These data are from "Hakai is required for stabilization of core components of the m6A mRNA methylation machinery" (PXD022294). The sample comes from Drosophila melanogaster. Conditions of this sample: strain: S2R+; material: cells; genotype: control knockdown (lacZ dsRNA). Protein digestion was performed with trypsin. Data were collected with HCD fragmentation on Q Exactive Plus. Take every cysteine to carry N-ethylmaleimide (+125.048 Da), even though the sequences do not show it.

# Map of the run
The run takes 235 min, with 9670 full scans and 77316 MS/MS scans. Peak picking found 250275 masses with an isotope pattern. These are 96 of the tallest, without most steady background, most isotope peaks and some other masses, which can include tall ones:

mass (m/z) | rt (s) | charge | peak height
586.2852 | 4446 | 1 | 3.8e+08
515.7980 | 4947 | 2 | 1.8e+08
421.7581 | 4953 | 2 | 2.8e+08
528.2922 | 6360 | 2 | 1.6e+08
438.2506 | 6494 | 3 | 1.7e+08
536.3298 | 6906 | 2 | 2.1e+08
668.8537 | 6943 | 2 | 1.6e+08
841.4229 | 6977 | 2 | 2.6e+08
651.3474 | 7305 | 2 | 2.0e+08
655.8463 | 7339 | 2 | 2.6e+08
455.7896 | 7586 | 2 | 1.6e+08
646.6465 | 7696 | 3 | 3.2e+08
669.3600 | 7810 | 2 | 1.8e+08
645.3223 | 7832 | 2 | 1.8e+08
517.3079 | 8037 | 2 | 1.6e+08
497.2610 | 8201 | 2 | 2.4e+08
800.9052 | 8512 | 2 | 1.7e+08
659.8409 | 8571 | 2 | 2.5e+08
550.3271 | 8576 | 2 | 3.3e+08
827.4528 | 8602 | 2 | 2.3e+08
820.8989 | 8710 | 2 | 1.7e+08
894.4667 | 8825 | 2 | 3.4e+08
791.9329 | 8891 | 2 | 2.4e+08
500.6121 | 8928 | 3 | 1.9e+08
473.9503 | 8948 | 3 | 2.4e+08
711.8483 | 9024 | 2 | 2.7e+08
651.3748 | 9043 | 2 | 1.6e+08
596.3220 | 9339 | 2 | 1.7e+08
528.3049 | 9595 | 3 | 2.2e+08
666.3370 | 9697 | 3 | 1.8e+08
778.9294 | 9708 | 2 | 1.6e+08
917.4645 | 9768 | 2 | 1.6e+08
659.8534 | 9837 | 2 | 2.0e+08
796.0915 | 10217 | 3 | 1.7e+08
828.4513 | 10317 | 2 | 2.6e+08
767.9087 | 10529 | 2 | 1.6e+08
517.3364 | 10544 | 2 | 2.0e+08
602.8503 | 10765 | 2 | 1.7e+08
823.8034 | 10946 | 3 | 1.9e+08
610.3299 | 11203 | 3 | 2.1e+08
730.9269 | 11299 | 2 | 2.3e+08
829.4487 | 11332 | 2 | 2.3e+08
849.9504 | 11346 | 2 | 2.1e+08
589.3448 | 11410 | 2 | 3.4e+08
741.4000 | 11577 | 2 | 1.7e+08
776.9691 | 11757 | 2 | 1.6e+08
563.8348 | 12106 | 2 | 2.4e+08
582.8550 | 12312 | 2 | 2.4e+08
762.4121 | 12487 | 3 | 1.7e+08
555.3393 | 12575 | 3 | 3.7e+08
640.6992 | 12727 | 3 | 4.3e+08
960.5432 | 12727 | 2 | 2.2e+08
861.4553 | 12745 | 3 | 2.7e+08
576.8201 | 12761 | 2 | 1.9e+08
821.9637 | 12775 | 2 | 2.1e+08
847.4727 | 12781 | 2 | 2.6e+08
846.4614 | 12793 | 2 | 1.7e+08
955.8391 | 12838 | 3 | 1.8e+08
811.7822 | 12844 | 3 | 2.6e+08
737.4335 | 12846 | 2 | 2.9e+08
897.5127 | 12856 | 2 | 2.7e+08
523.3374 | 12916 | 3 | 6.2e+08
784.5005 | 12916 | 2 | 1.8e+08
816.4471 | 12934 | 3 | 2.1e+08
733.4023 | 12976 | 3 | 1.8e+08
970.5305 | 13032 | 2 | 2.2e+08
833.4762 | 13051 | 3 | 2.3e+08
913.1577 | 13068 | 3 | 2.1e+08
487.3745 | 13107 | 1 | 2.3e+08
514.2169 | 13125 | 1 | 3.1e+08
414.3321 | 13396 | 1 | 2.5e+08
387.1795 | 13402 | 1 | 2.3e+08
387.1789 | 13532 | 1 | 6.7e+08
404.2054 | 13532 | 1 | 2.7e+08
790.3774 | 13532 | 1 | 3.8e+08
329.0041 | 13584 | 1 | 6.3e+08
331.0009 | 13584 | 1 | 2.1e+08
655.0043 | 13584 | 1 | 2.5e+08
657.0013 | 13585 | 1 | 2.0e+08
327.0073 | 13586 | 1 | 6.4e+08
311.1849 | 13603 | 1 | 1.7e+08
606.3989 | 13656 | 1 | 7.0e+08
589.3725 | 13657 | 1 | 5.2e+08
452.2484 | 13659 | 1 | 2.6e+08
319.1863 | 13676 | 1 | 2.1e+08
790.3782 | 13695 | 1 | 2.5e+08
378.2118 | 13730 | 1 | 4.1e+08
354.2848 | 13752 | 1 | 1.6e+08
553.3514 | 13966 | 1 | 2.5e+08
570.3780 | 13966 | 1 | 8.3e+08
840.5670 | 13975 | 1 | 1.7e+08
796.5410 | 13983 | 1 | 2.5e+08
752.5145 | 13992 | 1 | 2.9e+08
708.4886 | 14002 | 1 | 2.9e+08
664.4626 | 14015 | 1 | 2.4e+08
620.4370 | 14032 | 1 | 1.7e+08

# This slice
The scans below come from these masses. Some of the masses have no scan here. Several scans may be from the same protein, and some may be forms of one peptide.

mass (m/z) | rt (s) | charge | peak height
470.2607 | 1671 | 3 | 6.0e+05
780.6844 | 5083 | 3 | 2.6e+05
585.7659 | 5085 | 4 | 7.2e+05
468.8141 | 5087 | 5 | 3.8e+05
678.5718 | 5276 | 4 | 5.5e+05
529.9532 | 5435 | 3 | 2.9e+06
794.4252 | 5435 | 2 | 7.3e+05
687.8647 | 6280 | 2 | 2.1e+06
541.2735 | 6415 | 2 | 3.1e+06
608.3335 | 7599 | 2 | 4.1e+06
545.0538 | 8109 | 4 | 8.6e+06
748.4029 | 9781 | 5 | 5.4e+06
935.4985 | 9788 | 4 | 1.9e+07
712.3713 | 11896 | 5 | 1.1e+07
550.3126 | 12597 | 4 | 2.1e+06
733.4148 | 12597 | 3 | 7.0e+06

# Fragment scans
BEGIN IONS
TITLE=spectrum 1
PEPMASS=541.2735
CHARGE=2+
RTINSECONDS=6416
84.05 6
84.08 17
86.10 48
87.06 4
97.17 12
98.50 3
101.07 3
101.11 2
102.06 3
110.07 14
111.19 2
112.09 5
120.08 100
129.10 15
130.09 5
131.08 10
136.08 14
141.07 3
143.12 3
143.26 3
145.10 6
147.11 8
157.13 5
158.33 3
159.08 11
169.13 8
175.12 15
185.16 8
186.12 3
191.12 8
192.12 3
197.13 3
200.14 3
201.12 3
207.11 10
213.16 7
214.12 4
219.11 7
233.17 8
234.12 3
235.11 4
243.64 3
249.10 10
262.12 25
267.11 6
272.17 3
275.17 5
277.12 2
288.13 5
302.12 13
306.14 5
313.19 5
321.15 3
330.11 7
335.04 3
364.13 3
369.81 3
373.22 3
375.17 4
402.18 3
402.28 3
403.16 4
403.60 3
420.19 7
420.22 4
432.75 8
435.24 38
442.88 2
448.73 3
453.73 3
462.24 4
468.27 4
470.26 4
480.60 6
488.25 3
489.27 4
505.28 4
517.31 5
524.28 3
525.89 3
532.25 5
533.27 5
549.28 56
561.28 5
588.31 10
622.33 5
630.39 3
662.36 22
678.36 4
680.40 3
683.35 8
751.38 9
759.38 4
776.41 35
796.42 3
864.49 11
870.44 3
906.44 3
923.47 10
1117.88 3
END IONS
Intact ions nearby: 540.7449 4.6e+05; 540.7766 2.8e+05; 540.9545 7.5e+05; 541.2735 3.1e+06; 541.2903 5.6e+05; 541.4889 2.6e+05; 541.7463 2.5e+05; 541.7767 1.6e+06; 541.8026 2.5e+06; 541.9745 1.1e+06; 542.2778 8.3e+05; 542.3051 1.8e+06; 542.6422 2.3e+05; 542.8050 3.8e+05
Fragment annotation:
86.10 → imm(L/I)
87.06 → imm(N)
112.09 → imm(R-NH3)
120.08 → imm(F)
131.08 → a2
136.08 → imm(Y)
141.07 → b2-H2O
159.08 → b2
175.12 → y1
207.11 → int(SF-CO)
234.12 → int(FN-CO)
235.11 → int(SF)
262.12 → int(FN)
288.13 → b3-H2O
306.14 → b3
321.15 → y2-NH3
375.17 → int(NPY)
402.18 → b4-H2O
403.16 → b4-NH3
420.19 → b4
435.24 → y3
453.73 → y7-NH3^2
462.24 → y7^2
488.25 → int(INPY)
505.28 → a5
532.25 → y4-NH3
533.27 → b5
549.28 → y4
662.36 → y5
759.38 → y6-NH3
776.41 → y6
906.44 → y7-NH3
923.47 → y7
Leading candidate: ASFNINPYR (near certain)

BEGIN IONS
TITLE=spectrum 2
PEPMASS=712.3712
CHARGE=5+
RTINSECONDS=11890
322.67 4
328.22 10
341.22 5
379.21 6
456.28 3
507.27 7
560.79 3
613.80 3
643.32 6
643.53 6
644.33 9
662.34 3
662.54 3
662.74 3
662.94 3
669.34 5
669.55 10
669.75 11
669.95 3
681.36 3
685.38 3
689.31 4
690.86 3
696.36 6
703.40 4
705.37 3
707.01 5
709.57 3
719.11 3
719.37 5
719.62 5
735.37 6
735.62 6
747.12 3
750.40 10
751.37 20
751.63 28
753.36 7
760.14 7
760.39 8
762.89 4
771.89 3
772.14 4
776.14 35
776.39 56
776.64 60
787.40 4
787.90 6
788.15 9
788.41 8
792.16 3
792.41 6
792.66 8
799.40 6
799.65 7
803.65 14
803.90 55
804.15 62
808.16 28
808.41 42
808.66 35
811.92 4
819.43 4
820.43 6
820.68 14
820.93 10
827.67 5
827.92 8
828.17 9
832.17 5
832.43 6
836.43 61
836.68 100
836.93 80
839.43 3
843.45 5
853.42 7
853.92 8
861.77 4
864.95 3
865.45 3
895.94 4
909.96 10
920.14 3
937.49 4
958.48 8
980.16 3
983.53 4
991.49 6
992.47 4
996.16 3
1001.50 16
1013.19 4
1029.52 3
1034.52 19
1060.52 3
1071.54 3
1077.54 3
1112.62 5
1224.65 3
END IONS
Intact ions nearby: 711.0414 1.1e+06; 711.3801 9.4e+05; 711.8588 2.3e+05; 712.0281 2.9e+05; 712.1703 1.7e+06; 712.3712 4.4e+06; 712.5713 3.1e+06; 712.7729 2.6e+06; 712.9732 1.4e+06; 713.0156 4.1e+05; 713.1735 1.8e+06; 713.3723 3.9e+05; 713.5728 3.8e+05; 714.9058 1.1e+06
Fragment annotation:
322.67 → y5^2
328.22 → b3
379.21 → y3
456.28 → b4
507.27 → y4
644.33 → y5
669.34 → y27^5
669.55 → y27^5 13C
669.75 → y27^5 13C2
669.95 → y27^5 13C3
689.31 → y11^2
707.01 → y17^3
753.36 → y12^2
787.40 → y19^3
839.43 → y20^3
853.42 → y14^2
853.92 → y14^2 13C
909.96 → y15^2
920.14 → y22^3
958.48 → y23^3
991.49 → y16^2
1001.50 → y24^3
1034.52 → y25^3
Leading candidate: TLLQVEDIERLQHYLSLKQSEM(ox)ELHQFGR with an M+1 precursor (very likely)

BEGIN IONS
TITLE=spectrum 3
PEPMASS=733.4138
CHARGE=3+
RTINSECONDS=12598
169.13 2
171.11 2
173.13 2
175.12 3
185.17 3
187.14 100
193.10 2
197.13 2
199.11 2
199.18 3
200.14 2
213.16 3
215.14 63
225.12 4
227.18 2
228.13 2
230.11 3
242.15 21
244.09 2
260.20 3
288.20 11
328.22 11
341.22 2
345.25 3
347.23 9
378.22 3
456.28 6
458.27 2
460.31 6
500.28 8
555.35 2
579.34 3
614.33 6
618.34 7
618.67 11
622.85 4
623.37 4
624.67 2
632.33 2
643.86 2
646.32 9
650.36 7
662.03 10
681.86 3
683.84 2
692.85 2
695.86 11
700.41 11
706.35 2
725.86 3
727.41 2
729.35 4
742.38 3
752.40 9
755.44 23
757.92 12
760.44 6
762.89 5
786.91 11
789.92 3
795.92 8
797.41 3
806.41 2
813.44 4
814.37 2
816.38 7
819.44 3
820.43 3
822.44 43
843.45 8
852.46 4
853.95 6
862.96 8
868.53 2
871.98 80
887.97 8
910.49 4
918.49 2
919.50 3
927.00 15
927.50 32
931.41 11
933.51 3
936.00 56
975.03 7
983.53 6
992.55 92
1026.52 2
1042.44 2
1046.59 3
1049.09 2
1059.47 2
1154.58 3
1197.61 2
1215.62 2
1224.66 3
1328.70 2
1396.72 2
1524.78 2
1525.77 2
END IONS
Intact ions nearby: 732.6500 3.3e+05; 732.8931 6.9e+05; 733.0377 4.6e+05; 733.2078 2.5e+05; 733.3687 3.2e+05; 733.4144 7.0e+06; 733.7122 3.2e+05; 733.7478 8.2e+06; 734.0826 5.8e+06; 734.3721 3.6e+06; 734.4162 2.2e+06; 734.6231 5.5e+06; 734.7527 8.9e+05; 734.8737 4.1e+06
Fragment annotation:
187.14 → a2
197.13 → b2-H2O
199.18 → int(LL-CO)
200.14 → int(QV-CO)
215.14 → b2
227.18 → int(LL)
228.13 → int(QV)
242.15 → int(LQ)
260.20 → y2
328.22 → b3
341.22 → int(LQV)
347.23 → y3
456.28 → b4
460.31 → y4
555.35 → b5
579.34 → y9^2
623.37 → y5
643.86 → y10^2
662.03 → y16^3
700.41 → y11^2
727.41 → parent-H2O^3
757.92 → y12^2
760.44 → y6
813.44 → y13-H2O^2
822.44 → y13^2
871.98 → y14^2
927.00 → y15-H2O^2
927.50 → y15-NH3^2
936.00 → y15^2
983.53 → y16-H2O^2
992.55 → y16^2
1049.09 → y17^2
Leading candidate: TLLQVEDIERLQHYLSLK (near certain)

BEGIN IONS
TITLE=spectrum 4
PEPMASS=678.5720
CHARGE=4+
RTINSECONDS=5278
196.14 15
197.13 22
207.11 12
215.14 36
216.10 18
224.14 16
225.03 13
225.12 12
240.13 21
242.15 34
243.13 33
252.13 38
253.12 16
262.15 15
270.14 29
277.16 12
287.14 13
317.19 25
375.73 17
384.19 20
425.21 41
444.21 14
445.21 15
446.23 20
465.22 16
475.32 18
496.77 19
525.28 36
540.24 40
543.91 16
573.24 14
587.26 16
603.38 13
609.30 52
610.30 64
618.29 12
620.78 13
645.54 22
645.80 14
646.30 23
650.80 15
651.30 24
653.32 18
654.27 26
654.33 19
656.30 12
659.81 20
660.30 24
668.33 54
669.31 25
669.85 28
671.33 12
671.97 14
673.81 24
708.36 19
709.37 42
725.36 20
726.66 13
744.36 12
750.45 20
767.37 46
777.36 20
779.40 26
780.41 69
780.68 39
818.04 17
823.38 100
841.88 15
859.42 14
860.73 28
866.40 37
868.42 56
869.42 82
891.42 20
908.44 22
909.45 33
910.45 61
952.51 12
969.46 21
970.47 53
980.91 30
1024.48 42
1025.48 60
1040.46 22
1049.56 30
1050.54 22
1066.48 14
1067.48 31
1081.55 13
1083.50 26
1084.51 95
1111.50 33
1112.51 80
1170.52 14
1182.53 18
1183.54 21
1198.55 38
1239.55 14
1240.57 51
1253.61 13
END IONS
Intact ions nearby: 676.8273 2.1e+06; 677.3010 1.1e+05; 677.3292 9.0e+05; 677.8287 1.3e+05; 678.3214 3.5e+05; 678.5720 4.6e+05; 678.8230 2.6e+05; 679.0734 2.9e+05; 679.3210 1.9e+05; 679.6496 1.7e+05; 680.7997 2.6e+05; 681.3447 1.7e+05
Fragment annotation:
215.14 → a2
225.12 → b2-H2O
243.13 → b2
375.73 → y6^2
465.22 → b7^2
475.32 → y4
543.91 → b13^3
603.38 → y5
618.29 → y11-H2O^2
646.30 → b5-NH3
654.27 → b16^3
673.81 → parent-H2O^4
750.45 → y6
777.36 → y13^2
780.68 → y19^3
823.38 → y20^3
841.88 → y14^2
866.40 → y21^3
891.42 → y15^2
952.51 → y8
980.91 → b16^2
1024.48 → y17^2
1081.55 → y9
1170.52 → y19^2
1253.61 → y11
Leading candidate: IEKYEEHVEYHGDESDFQSLKK with an M+1 precursor (near certain)

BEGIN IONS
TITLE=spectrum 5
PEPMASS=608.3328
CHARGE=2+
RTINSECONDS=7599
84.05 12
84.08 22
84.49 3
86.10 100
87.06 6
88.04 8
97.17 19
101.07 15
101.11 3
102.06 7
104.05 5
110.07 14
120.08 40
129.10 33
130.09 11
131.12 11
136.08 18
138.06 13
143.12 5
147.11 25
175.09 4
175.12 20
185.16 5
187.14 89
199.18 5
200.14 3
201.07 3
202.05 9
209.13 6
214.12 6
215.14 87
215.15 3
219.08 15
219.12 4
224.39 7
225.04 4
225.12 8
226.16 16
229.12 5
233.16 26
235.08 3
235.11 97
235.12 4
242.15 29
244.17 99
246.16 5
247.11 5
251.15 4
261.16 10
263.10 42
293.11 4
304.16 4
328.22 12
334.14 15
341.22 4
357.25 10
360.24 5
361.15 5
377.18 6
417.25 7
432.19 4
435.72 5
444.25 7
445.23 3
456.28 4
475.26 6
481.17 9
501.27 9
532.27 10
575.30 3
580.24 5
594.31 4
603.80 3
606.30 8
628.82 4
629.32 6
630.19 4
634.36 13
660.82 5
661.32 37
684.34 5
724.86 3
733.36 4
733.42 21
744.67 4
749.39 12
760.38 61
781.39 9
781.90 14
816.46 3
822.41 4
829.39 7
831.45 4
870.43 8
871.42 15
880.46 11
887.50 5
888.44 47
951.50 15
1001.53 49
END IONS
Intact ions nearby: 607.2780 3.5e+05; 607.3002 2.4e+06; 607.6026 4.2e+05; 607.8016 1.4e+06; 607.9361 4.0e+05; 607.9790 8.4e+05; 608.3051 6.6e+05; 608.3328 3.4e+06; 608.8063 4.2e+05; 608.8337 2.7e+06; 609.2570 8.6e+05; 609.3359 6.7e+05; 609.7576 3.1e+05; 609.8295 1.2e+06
Relative to scan 3, this peptide measures about 982.57 Da lighter. The peaks in common include scan 3's b2, b3 and b4. Moved by the same mass, divided by the ion's charge: scan 3's y16^2 to 501.27 (y8^2 here).
Fragment annotation:
84.05 → imm(E-H2O)
86.10 → imm(L/I)
88.04 → imm(D)
101.07 → imm(Q)
102.06 → imm(E)
175.12 → y1
187.14 → a2
215.14 → b2
304.16 → y2
328.22 → b3
341.22 → int(LQV)
417.25 → y3
435.72 → y7-H2O^2
456.28 → b4
501.27 → y8^2
532.27 → y4
661.32 → y5
760.38 → y6
870.43 → y7-H2O
871.42 → y7-NH3
888.44 → y7
1001.53 → y8
Leading candidate: TLLQVEDIER (near certain)
Probably mixed in: DFAM(ox)VNYIPK (2+, m/z 607.30): y1 147.11, y2 244.17, b2 263.10, b3 334.14, y3 357.25, b4 481.17, b5 580.24, y5 634.36, y6 733.42, y7 880.46, y8 951.50

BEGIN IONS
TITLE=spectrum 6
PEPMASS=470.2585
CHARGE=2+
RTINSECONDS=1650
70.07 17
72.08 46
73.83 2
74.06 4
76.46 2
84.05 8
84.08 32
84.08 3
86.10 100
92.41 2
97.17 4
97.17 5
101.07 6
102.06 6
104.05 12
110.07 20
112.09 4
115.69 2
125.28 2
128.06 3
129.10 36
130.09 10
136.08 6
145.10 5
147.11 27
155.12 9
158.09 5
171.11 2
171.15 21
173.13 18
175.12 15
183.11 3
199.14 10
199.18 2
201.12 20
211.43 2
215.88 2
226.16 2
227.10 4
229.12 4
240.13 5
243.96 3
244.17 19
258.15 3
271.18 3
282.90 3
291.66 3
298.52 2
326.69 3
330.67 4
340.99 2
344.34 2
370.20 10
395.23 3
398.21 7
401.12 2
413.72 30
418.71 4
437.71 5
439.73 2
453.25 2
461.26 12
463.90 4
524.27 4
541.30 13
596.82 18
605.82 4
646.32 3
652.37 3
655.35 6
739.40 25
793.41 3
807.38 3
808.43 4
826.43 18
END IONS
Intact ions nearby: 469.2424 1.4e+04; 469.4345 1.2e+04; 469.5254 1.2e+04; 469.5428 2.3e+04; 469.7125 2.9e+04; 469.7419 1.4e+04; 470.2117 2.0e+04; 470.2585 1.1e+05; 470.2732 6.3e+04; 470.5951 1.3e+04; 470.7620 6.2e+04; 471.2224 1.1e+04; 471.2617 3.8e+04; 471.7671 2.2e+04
Fragment annotation:
74.06 → imm(T)
84.05 → imm(E-H2O)
84.08 → imm(K-NH3)
86.10 → imm(L/I)
102.06 → imm(E)
129.10 → y1-H2O
130.09 → y1-NH3
147.11 → y1
173.13 → a2
183.11 → b2-H2O
201.12 → b2
240.13 → int(KE-H2O)
258.15 → int(KE)
326.69 → y5^2
370.20 → y6^2
395.23 → y3
413.72 → y7^2
461.26 → parent-H2O^2
524.27 → y4
652.37 → y5
739.40 → y6
793.41 → b7
808.43 → y7-H2O
826.43 → y7
Leading candidate: LSSKETFK (very likely)

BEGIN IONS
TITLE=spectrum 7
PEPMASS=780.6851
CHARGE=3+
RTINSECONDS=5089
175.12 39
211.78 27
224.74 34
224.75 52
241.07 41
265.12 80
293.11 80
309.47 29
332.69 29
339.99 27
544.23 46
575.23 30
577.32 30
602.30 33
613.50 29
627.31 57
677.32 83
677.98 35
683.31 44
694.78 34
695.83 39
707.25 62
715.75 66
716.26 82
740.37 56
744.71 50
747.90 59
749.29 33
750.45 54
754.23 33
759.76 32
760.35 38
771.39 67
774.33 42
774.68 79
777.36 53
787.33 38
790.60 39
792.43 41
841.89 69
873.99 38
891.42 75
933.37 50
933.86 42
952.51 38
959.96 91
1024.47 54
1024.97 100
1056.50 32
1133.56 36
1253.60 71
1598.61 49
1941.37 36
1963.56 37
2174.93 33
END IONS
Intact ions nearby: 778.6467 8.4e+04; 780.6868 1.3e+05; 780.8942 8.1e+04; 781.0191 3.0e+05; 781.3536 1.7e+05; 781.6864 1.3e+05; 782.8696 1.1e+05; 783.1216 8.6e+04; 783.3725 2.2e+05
Fragment annotation:
265.12 → a2
293.11 → b2
544.23 → b8^2
627.31 → y11^2
683.31 → y17^3
694.78 → b11^2
695.83 → y12^2
750.45 → y6
774.68 → parent-H2O^3
777.36 → y13^2
787.33 → b6
841.89 → y14^2
891.42 → y15^2
933.37 → b15^2
952.51 → y8
959.96 → y16^2
1024.47 → y17^2
1024.97 → y17^2 13C
1253.60 → y11
Leading candidate: YEEHVEYHGDESDFQSLKK (near certain)

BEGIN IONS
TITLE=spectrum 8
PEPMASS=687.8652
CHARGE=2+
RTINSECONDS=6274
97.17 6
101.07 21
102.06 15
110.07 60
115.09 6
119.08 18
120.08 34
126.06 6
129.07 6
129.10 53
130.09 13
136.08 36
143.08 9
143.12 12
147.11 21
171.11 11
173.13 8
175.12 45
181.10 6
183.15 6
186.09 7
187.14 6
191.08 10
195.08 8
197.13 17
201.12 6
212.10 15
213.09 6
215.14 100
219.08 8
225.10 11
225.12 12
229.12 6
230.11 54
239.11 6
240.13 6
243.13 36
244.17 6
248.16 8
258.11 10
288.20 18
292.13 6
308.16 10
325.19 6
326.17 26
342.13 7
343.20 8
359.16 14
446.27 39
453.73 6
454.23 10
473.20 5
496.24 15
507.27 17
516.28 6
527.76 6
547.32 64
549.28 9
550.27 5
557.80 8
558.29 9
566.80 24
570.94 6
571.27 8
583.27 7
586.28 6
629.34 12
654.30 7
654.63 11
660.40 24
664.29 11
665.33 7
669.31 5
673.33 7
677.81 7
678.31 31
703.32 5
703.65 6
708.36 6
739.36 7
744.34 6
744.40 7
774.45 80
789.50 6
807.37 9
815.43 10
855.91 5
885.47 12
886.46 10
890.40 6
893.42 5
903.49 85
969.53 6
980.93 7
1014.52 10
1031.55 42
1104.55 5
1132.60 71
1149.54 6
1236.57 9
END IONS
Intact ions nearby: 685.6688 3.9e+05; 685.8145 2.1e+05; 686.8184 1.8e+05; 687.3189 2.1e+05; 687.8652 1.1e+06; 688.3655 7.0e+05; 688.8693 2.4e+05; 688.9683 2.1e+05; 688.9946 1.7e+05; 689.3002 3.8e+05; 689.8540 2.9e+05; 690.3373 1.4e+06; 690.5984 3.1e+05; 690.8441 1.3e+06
Fragment annotation:
101.07 → imm(Q)
102.06 → a1
175.12 → y1
212.10 → int(TQ-H2O)
215.14 → a2
225.12 → b2-H2O
230.11 → int(TQ)
243.13 → b2
258.11 → int(QE)
288.20 → y2
325.19 → int(ITQ-H2O)
326.17 → b3-H2O
343.20 → int(ITQ)
359.16 → int(TQE)
446.27 → y4
454.23 → b4-H2O
473.20 → int(TQEN)
507.27 → y9-H2O^2
516.28 → y9^2
547.32 → y5
557.80 → y10-H2O^2
558.29 → y10-NH3^2
566.80 → y10^2
583.27 → b5-H2O
660.40 → y6
774.45 → y7
885.47 → y8-H2O
886.46 → y8-NH3
903.49 → y8
1014.52 → y9-NH3
1031.55 → y9
1132.60 → y10
Leading candidate: EITQENLTGTLR (near certain)

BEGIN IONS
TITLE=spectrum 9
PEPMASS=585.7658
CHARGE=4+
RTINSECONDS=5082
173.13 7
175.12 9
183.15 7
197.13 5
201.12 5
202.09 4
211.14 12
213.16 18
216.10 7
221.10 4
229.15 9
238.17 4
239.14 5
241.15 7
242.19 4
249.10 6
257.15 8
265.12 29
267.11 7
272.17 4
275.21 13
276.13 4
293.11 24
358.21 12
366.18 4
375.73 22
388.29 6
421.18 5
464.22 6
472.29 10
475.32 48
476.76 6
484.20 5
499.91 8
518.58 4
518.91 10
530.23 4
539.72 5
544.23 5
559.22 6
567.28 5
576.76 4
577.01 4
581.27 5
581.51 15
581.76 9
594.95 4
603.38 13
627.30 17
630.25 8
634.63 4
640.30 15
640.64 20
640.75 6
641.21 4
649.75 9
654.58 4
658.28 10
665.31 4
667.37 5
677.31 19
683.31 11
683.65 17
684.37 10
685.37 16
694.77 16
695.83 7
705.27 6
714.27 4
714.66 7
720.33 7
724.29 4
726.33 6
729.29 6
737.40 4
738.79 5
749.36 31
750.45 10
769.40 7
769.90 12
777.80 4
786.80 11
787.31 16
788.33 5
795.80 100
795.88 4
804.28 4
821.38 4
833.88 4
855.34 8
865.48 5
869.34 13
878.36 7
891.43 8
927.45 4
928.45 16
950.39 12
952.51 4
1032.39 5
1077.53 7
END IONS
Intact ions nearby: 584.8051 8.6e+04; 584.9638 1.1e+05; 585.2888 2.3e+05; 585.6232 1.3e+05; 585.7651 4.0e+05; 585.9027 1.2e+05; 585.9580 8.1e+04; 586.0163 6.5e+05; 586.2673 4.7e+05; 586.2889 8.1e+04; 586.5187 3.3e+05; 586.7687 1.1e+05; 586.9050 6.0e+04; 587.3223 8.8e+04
The same neutral mass as scan 7, in a different charge state and at about the same time. Shared peaks include scan 7's b8^2, b11^2, y6, y8, y11^2, y12^2, y15^2 and y17^3.
Fragment annotation:
173.13 → int(SL-CO)
201.12 → int(SL)
216.10 → int(QS)
238.17 → y4^2
242.19 → int(LK)
249.10 → int(EH-H2O)
265.12 → a2
267.11 → int(EH)
275.21 → y2
276.13 → int(FQ)
293.11 → b2
366.18 → int(EHV)
375.73 → y6^2
388.29 → y3
464.22 → y12^3
475.32 → y4
476.76 → y8^2
518.58 → y13^3
544.23 → b8^2
559.22 → b4
581.27 → parent-H2O^4
581.51 → parent-NH3^4
581.76 → parent-NH3^4 13C
603.38 → y5
627.30 → y11^2
630.25 → b10^2
640.30 → y16^3
640.64 → y16^3 13C
658.28 → b5
683.31 → y17^3
683.65 → y17^3 13C
694.77 → b11^2
695.83 → y12^2
726.33 → y18^3
729.29 → b12-H2O^2
750.45 → y6
786.80 → b13-H2O^2
795.80 → b13^2
865.48 → y7
869.34 → b14^2
891.43 → y15^2
950.39 → b7
952.51 → y8
Leading candidate: YEEHVEYHGDESDFQSLKK (near certain)

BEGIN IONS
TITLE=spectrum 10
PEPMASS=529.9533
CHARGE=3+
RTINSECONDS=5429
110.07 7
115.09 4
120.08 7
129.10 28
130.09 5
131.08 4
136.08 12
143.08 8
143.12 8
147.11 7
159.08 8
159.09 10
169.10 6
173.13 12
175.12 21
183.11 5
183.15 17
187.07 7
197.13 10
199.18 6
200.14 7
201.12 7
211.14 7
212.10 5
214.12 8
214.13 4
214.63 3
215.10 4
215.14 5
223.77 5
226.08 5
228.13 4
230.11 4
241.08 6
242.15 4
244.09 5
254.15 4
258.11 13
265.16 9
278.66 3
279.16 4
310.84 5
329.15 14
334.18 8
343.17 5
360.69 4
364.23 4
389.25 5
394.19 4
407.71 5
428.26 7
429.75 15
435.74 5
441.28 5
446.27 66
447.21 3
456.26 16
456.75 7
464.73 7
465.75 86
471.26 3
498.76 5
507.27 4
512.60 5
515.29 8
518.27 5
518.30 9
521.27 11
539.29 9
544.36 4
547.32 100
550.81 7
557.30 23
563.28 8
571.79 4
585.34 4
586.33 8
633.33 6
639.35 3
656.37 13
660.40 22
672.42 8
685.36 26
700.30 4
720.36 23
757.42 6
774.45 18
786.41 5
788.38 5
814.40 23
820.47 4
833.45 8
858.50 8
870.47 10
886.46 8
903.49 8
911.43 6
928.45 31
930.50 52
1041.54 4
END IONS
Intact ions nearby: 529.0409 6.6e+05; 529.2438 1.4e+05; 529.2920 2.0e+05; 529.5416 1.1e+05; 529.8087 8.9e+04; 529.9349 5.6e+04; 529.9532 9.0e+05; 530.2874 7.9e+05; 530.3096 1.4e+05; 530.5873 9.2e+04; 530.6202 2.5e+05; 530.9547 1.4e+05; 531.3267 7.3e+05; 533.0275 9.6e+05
Compared with scan 8, the neutral mass is about 213.12 Da heavier. The peaks in common include scan 8's y1, y4, y5, y6, y7 and y8. Shifted by that mass: that scan's b2 to 456.26 (b4 here).
Fragment annotation:
131.08 → int(TG-CO)
159.08 → int(TG)
175.12 → y1
197.13 → int(IT-H2O)
200.14 → int(NL-CO)
212.10 → int(TQ-H2O)
214.13 → b2
214.63 → y4-H2O^2
215.14 → int(IT)
226.08 → int(EN-H2O)
228.13 → int(NL)
230.11 → int(TQ)
244.09 → int(EN)
258.11 → int(QE)
265.16 → y5-H2O^2
279.16 → b5^2
334.18 → b6-H2O^2
343.17 → b3
389.25 → y3
407.71 → b7^2
428.26 → y4-H2O
446.27 → y4
456.26 → b4
464.73 → b8^2
507.27 → y9-H2O^2
521.27 → b9^2
539.29 → b5-H2O
547.32 → y5
557.30 → b5
563.28 → b10-NH3^2
571.79 → b10^2
660.40 → y6
685.36 → b6
757.42 → y7-NH3
774.45 → y7
786.41 → a7
814.40 → b7
886.46 → y8-NH3
903.49 → y8
911.43 → b8-NH3
928.45 → b8
1041.54 → b9
Leading candidate: GREITQENLTGTLR (near certain)

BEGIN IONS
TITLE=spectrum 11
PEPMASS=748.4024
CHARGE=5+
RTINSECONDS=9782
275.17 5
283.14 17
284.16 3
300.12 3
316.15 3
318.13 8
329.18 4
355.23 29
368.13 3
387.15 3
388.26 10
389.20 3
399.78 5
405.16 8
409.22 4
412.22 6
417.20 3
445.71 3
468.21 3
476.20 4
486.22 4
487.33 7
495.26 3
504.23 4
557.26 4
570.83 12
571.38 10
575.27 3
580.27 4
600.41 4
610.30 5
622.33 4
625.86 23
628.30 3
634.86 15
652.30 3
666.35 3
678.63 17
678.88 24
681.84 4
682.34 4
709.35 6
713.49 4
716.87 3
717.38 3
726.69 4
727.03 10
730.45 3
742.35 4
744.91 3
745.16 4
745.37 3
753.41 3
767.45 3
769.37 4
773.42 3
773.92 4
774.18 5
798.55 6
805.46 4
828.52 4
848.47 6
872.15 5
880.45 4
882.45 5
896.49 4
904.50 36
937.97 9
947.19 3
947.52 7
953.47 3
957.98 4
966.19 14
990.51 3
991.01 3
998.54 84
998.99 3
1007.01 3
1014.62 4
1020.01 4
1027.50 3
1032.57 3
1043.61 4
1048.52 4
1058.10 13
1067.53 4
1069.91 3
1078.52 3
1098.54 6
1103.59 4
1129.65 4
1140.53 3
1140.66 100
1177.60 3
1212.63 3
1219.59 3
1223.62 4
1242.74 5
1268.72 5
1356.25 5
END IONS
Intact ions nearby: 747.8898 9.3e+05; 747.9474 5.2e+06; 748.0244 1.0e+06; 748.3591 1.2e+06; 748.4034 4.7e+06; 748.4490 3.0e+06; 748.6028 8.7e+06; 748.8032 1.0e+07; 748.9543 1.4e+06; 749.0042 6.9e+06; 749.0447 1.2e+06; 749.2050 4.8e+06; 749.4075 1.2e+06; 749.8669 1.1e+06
Fragment annotation:
283.14 → int(PGGA)
300.12 → int(TTD-H2O)
316.15 → int(TDV)
318.13 → int(TTD)
329.18 → b4
399.78 → y7^2
405.16 → int(STTD)
412.22 → b5-H2O
417.20 → int(TTDV)
571.38 → y5
628.30 → b7-H2O
717.38 → a8
745.37 → b8
767.45 → y13^2
798.55 → y7
805.46 → y21^3
848.47 → y22^3
872.15 → y23^3
896.49 → y15^2
904.50 → y24^3
947.19 → y26^3
947.52 → y26^3 13C
966.19 → y27^3
998.54 → y28^3
1014.62 → y9
1027.50 → b12
1058.10 → y18^2
1069.91 → y30^3
1103.59 → y31^3
1129.65 → y10
1242.74 → y11
1356.25 → y24^2
Leading candidate: GIASTTDVPGGAPAEGNKPIIEEYKLDTDVKPTLLK (near certain)
Probably mixed in: LLQPSQDLLVLQK (2+, m/z 747.95): y2 275.17, b3 355.23, y3 388.26, y4 487.33, y5 600.41, y6 713.49, y7 828.52, y9 1043.61, y10 1140.66, y11 1268.72

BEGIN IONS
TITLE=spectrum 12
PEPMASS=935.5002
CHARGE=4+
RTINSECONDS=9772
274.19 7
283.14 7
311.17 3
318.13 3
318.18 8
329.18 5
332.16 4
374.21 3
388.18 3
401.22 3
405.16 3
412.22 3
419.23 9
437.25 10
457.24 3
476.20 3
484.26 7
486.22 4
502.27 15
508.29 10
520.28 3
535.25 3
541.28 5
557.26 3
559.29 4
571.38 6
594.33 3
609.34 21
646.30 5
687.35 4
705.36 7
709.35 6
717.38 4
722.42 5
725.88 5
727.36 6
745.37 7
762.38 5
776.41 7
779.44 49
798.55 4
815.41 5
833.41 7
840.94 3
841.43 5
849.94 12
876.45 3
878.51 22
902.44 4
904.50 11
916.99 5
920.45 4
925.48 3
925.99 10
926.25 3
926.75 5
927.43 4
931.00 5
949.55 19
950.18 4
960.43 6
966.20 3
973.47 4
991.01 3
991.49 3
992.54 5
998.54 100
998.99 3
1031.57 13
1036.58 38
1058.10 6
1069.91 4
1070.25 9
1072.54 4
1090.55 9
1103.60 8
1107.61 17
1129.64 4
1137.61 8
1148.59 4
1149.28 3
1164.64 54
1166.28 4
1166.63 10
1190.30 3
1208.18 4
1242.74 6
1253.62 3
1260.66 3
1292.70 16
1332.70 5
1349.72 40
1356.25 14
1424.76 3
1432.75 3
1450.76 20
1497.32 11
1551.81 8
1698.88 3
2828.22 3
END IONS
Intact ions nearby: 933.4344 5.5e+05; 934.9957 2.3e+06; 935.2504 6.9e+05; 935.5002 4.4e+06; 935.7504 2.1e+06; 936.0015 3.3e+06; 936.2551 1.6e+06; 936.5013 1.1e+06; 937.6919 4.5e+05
Fragment annotation:
283.14 → int(PGGA)
311.17 → b4-H2O
318.13 → int(TTD)
329.18 → b4
405.16 → int(STTD)
412.22 → b5-H2O
520.28 → int(YKLD)
571.38 → y5
646.30 → b7
717.38 → a8
727.36 → b8-H2O
745.37 → b8
798.55 → y7
904.50 → y24^3
931.00 → parent-NH3^4
966.20 → y27^3
998.54 → y28^3
1031.57 → y29^3
1058.10 → y18^2
1069.91 → y30^3
1070.25 → y30^3 13C
1103.60 → y31^3
1129.64 → y10
1166.28 → y33^3
1356.25 → y24^2
1497.32 → y28^2
Leading candidate: GIASTTDVPGGAPAEGNKPIIEEYKLDTDVKPTLLK with an M+1 precursor (very likely)

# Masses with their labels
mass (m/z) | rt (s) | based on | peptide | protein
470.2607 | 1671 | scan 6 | LSSKETFK | Uncharacterized protein, isoform B (A1Z9K0)
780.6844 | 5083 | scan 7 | YEEHVEYHGDESDFQSLKK | Uncharacterized protein, isoform B (A1Z9K0)
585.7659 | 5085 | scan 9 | YEEHVEYHGDESDFQSLKK | Uncharacterized protein, isoform B (A1Z9K0)
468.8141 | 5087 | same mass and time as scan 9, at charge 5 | YEEHVEYHGDESDFQSLKK | Uncharacterized protein, isoform B (A1Z9K0)
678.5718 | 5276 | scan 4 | IEKYEEHVEYHGDESDFQSLKK with an M+1 precursor | Uncharacterized protein, isoform B (A1Z9K0)
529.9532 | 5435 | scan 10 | GREITQENLTGTLR | Uncharacterized protein, isoform B (A1Z9K0)
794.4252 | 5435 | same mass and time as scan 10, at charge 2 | GREITQENLTGTLR | Uncharacterized protein, isoform B (A1Z9K0)
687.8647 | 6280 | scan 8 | EITQENLTGTLR | Uncharacterized protein, isoform B (A1Z9K0)
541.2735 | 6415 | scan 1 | ASFNINPYR | Uncharacterized protein, isoform B (A1Z9K0)
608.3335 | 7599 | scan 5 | TLLQVEDIER | Uncharacterized protein, isoform B (A1Z9K0)
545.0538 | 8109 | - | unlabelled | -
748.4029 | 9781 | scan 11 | GIASTTDVPGGAPAEGNKPIIEEYKLDTDVKPTLLK | Uncharacterized protein, isoform B (A1Z9K0)
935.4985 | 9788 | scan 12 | GIASTTDVPGGAPAEGNKPIIEEYKLDTDVKPTLLK with an M+1 precursor | Uncharacterized protein, isoform B (A1Z9K0)
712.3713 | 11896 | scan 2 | TLLQVEDIERLQHYLSLKQSEM(ox)ELHQFGR with an M+1 precursor | Uncharacterized protein, isoform B (A1Z9K0)
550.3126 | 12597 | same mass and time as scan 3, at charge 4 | TLLQVEDIERLQHYLSLK | Uncharacterized protein, isoform B (A1Z9K0)
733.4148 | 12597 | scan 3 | TLLQVEDIERLQHYLSLK | Uncharacterized protein, isoform B (A1Z9K0)

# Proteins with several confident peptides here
- Scans 1, 2, 3, 4, 5, 6, 7, 8, 9, 10, 11 and 12: 10 peptides of Uncharacterized protein, isoform B (EP(2)2054, A1Z9K0). These scans cover residues 158-193, 223-244, 351-367 and 407-449 of its 1333 residues.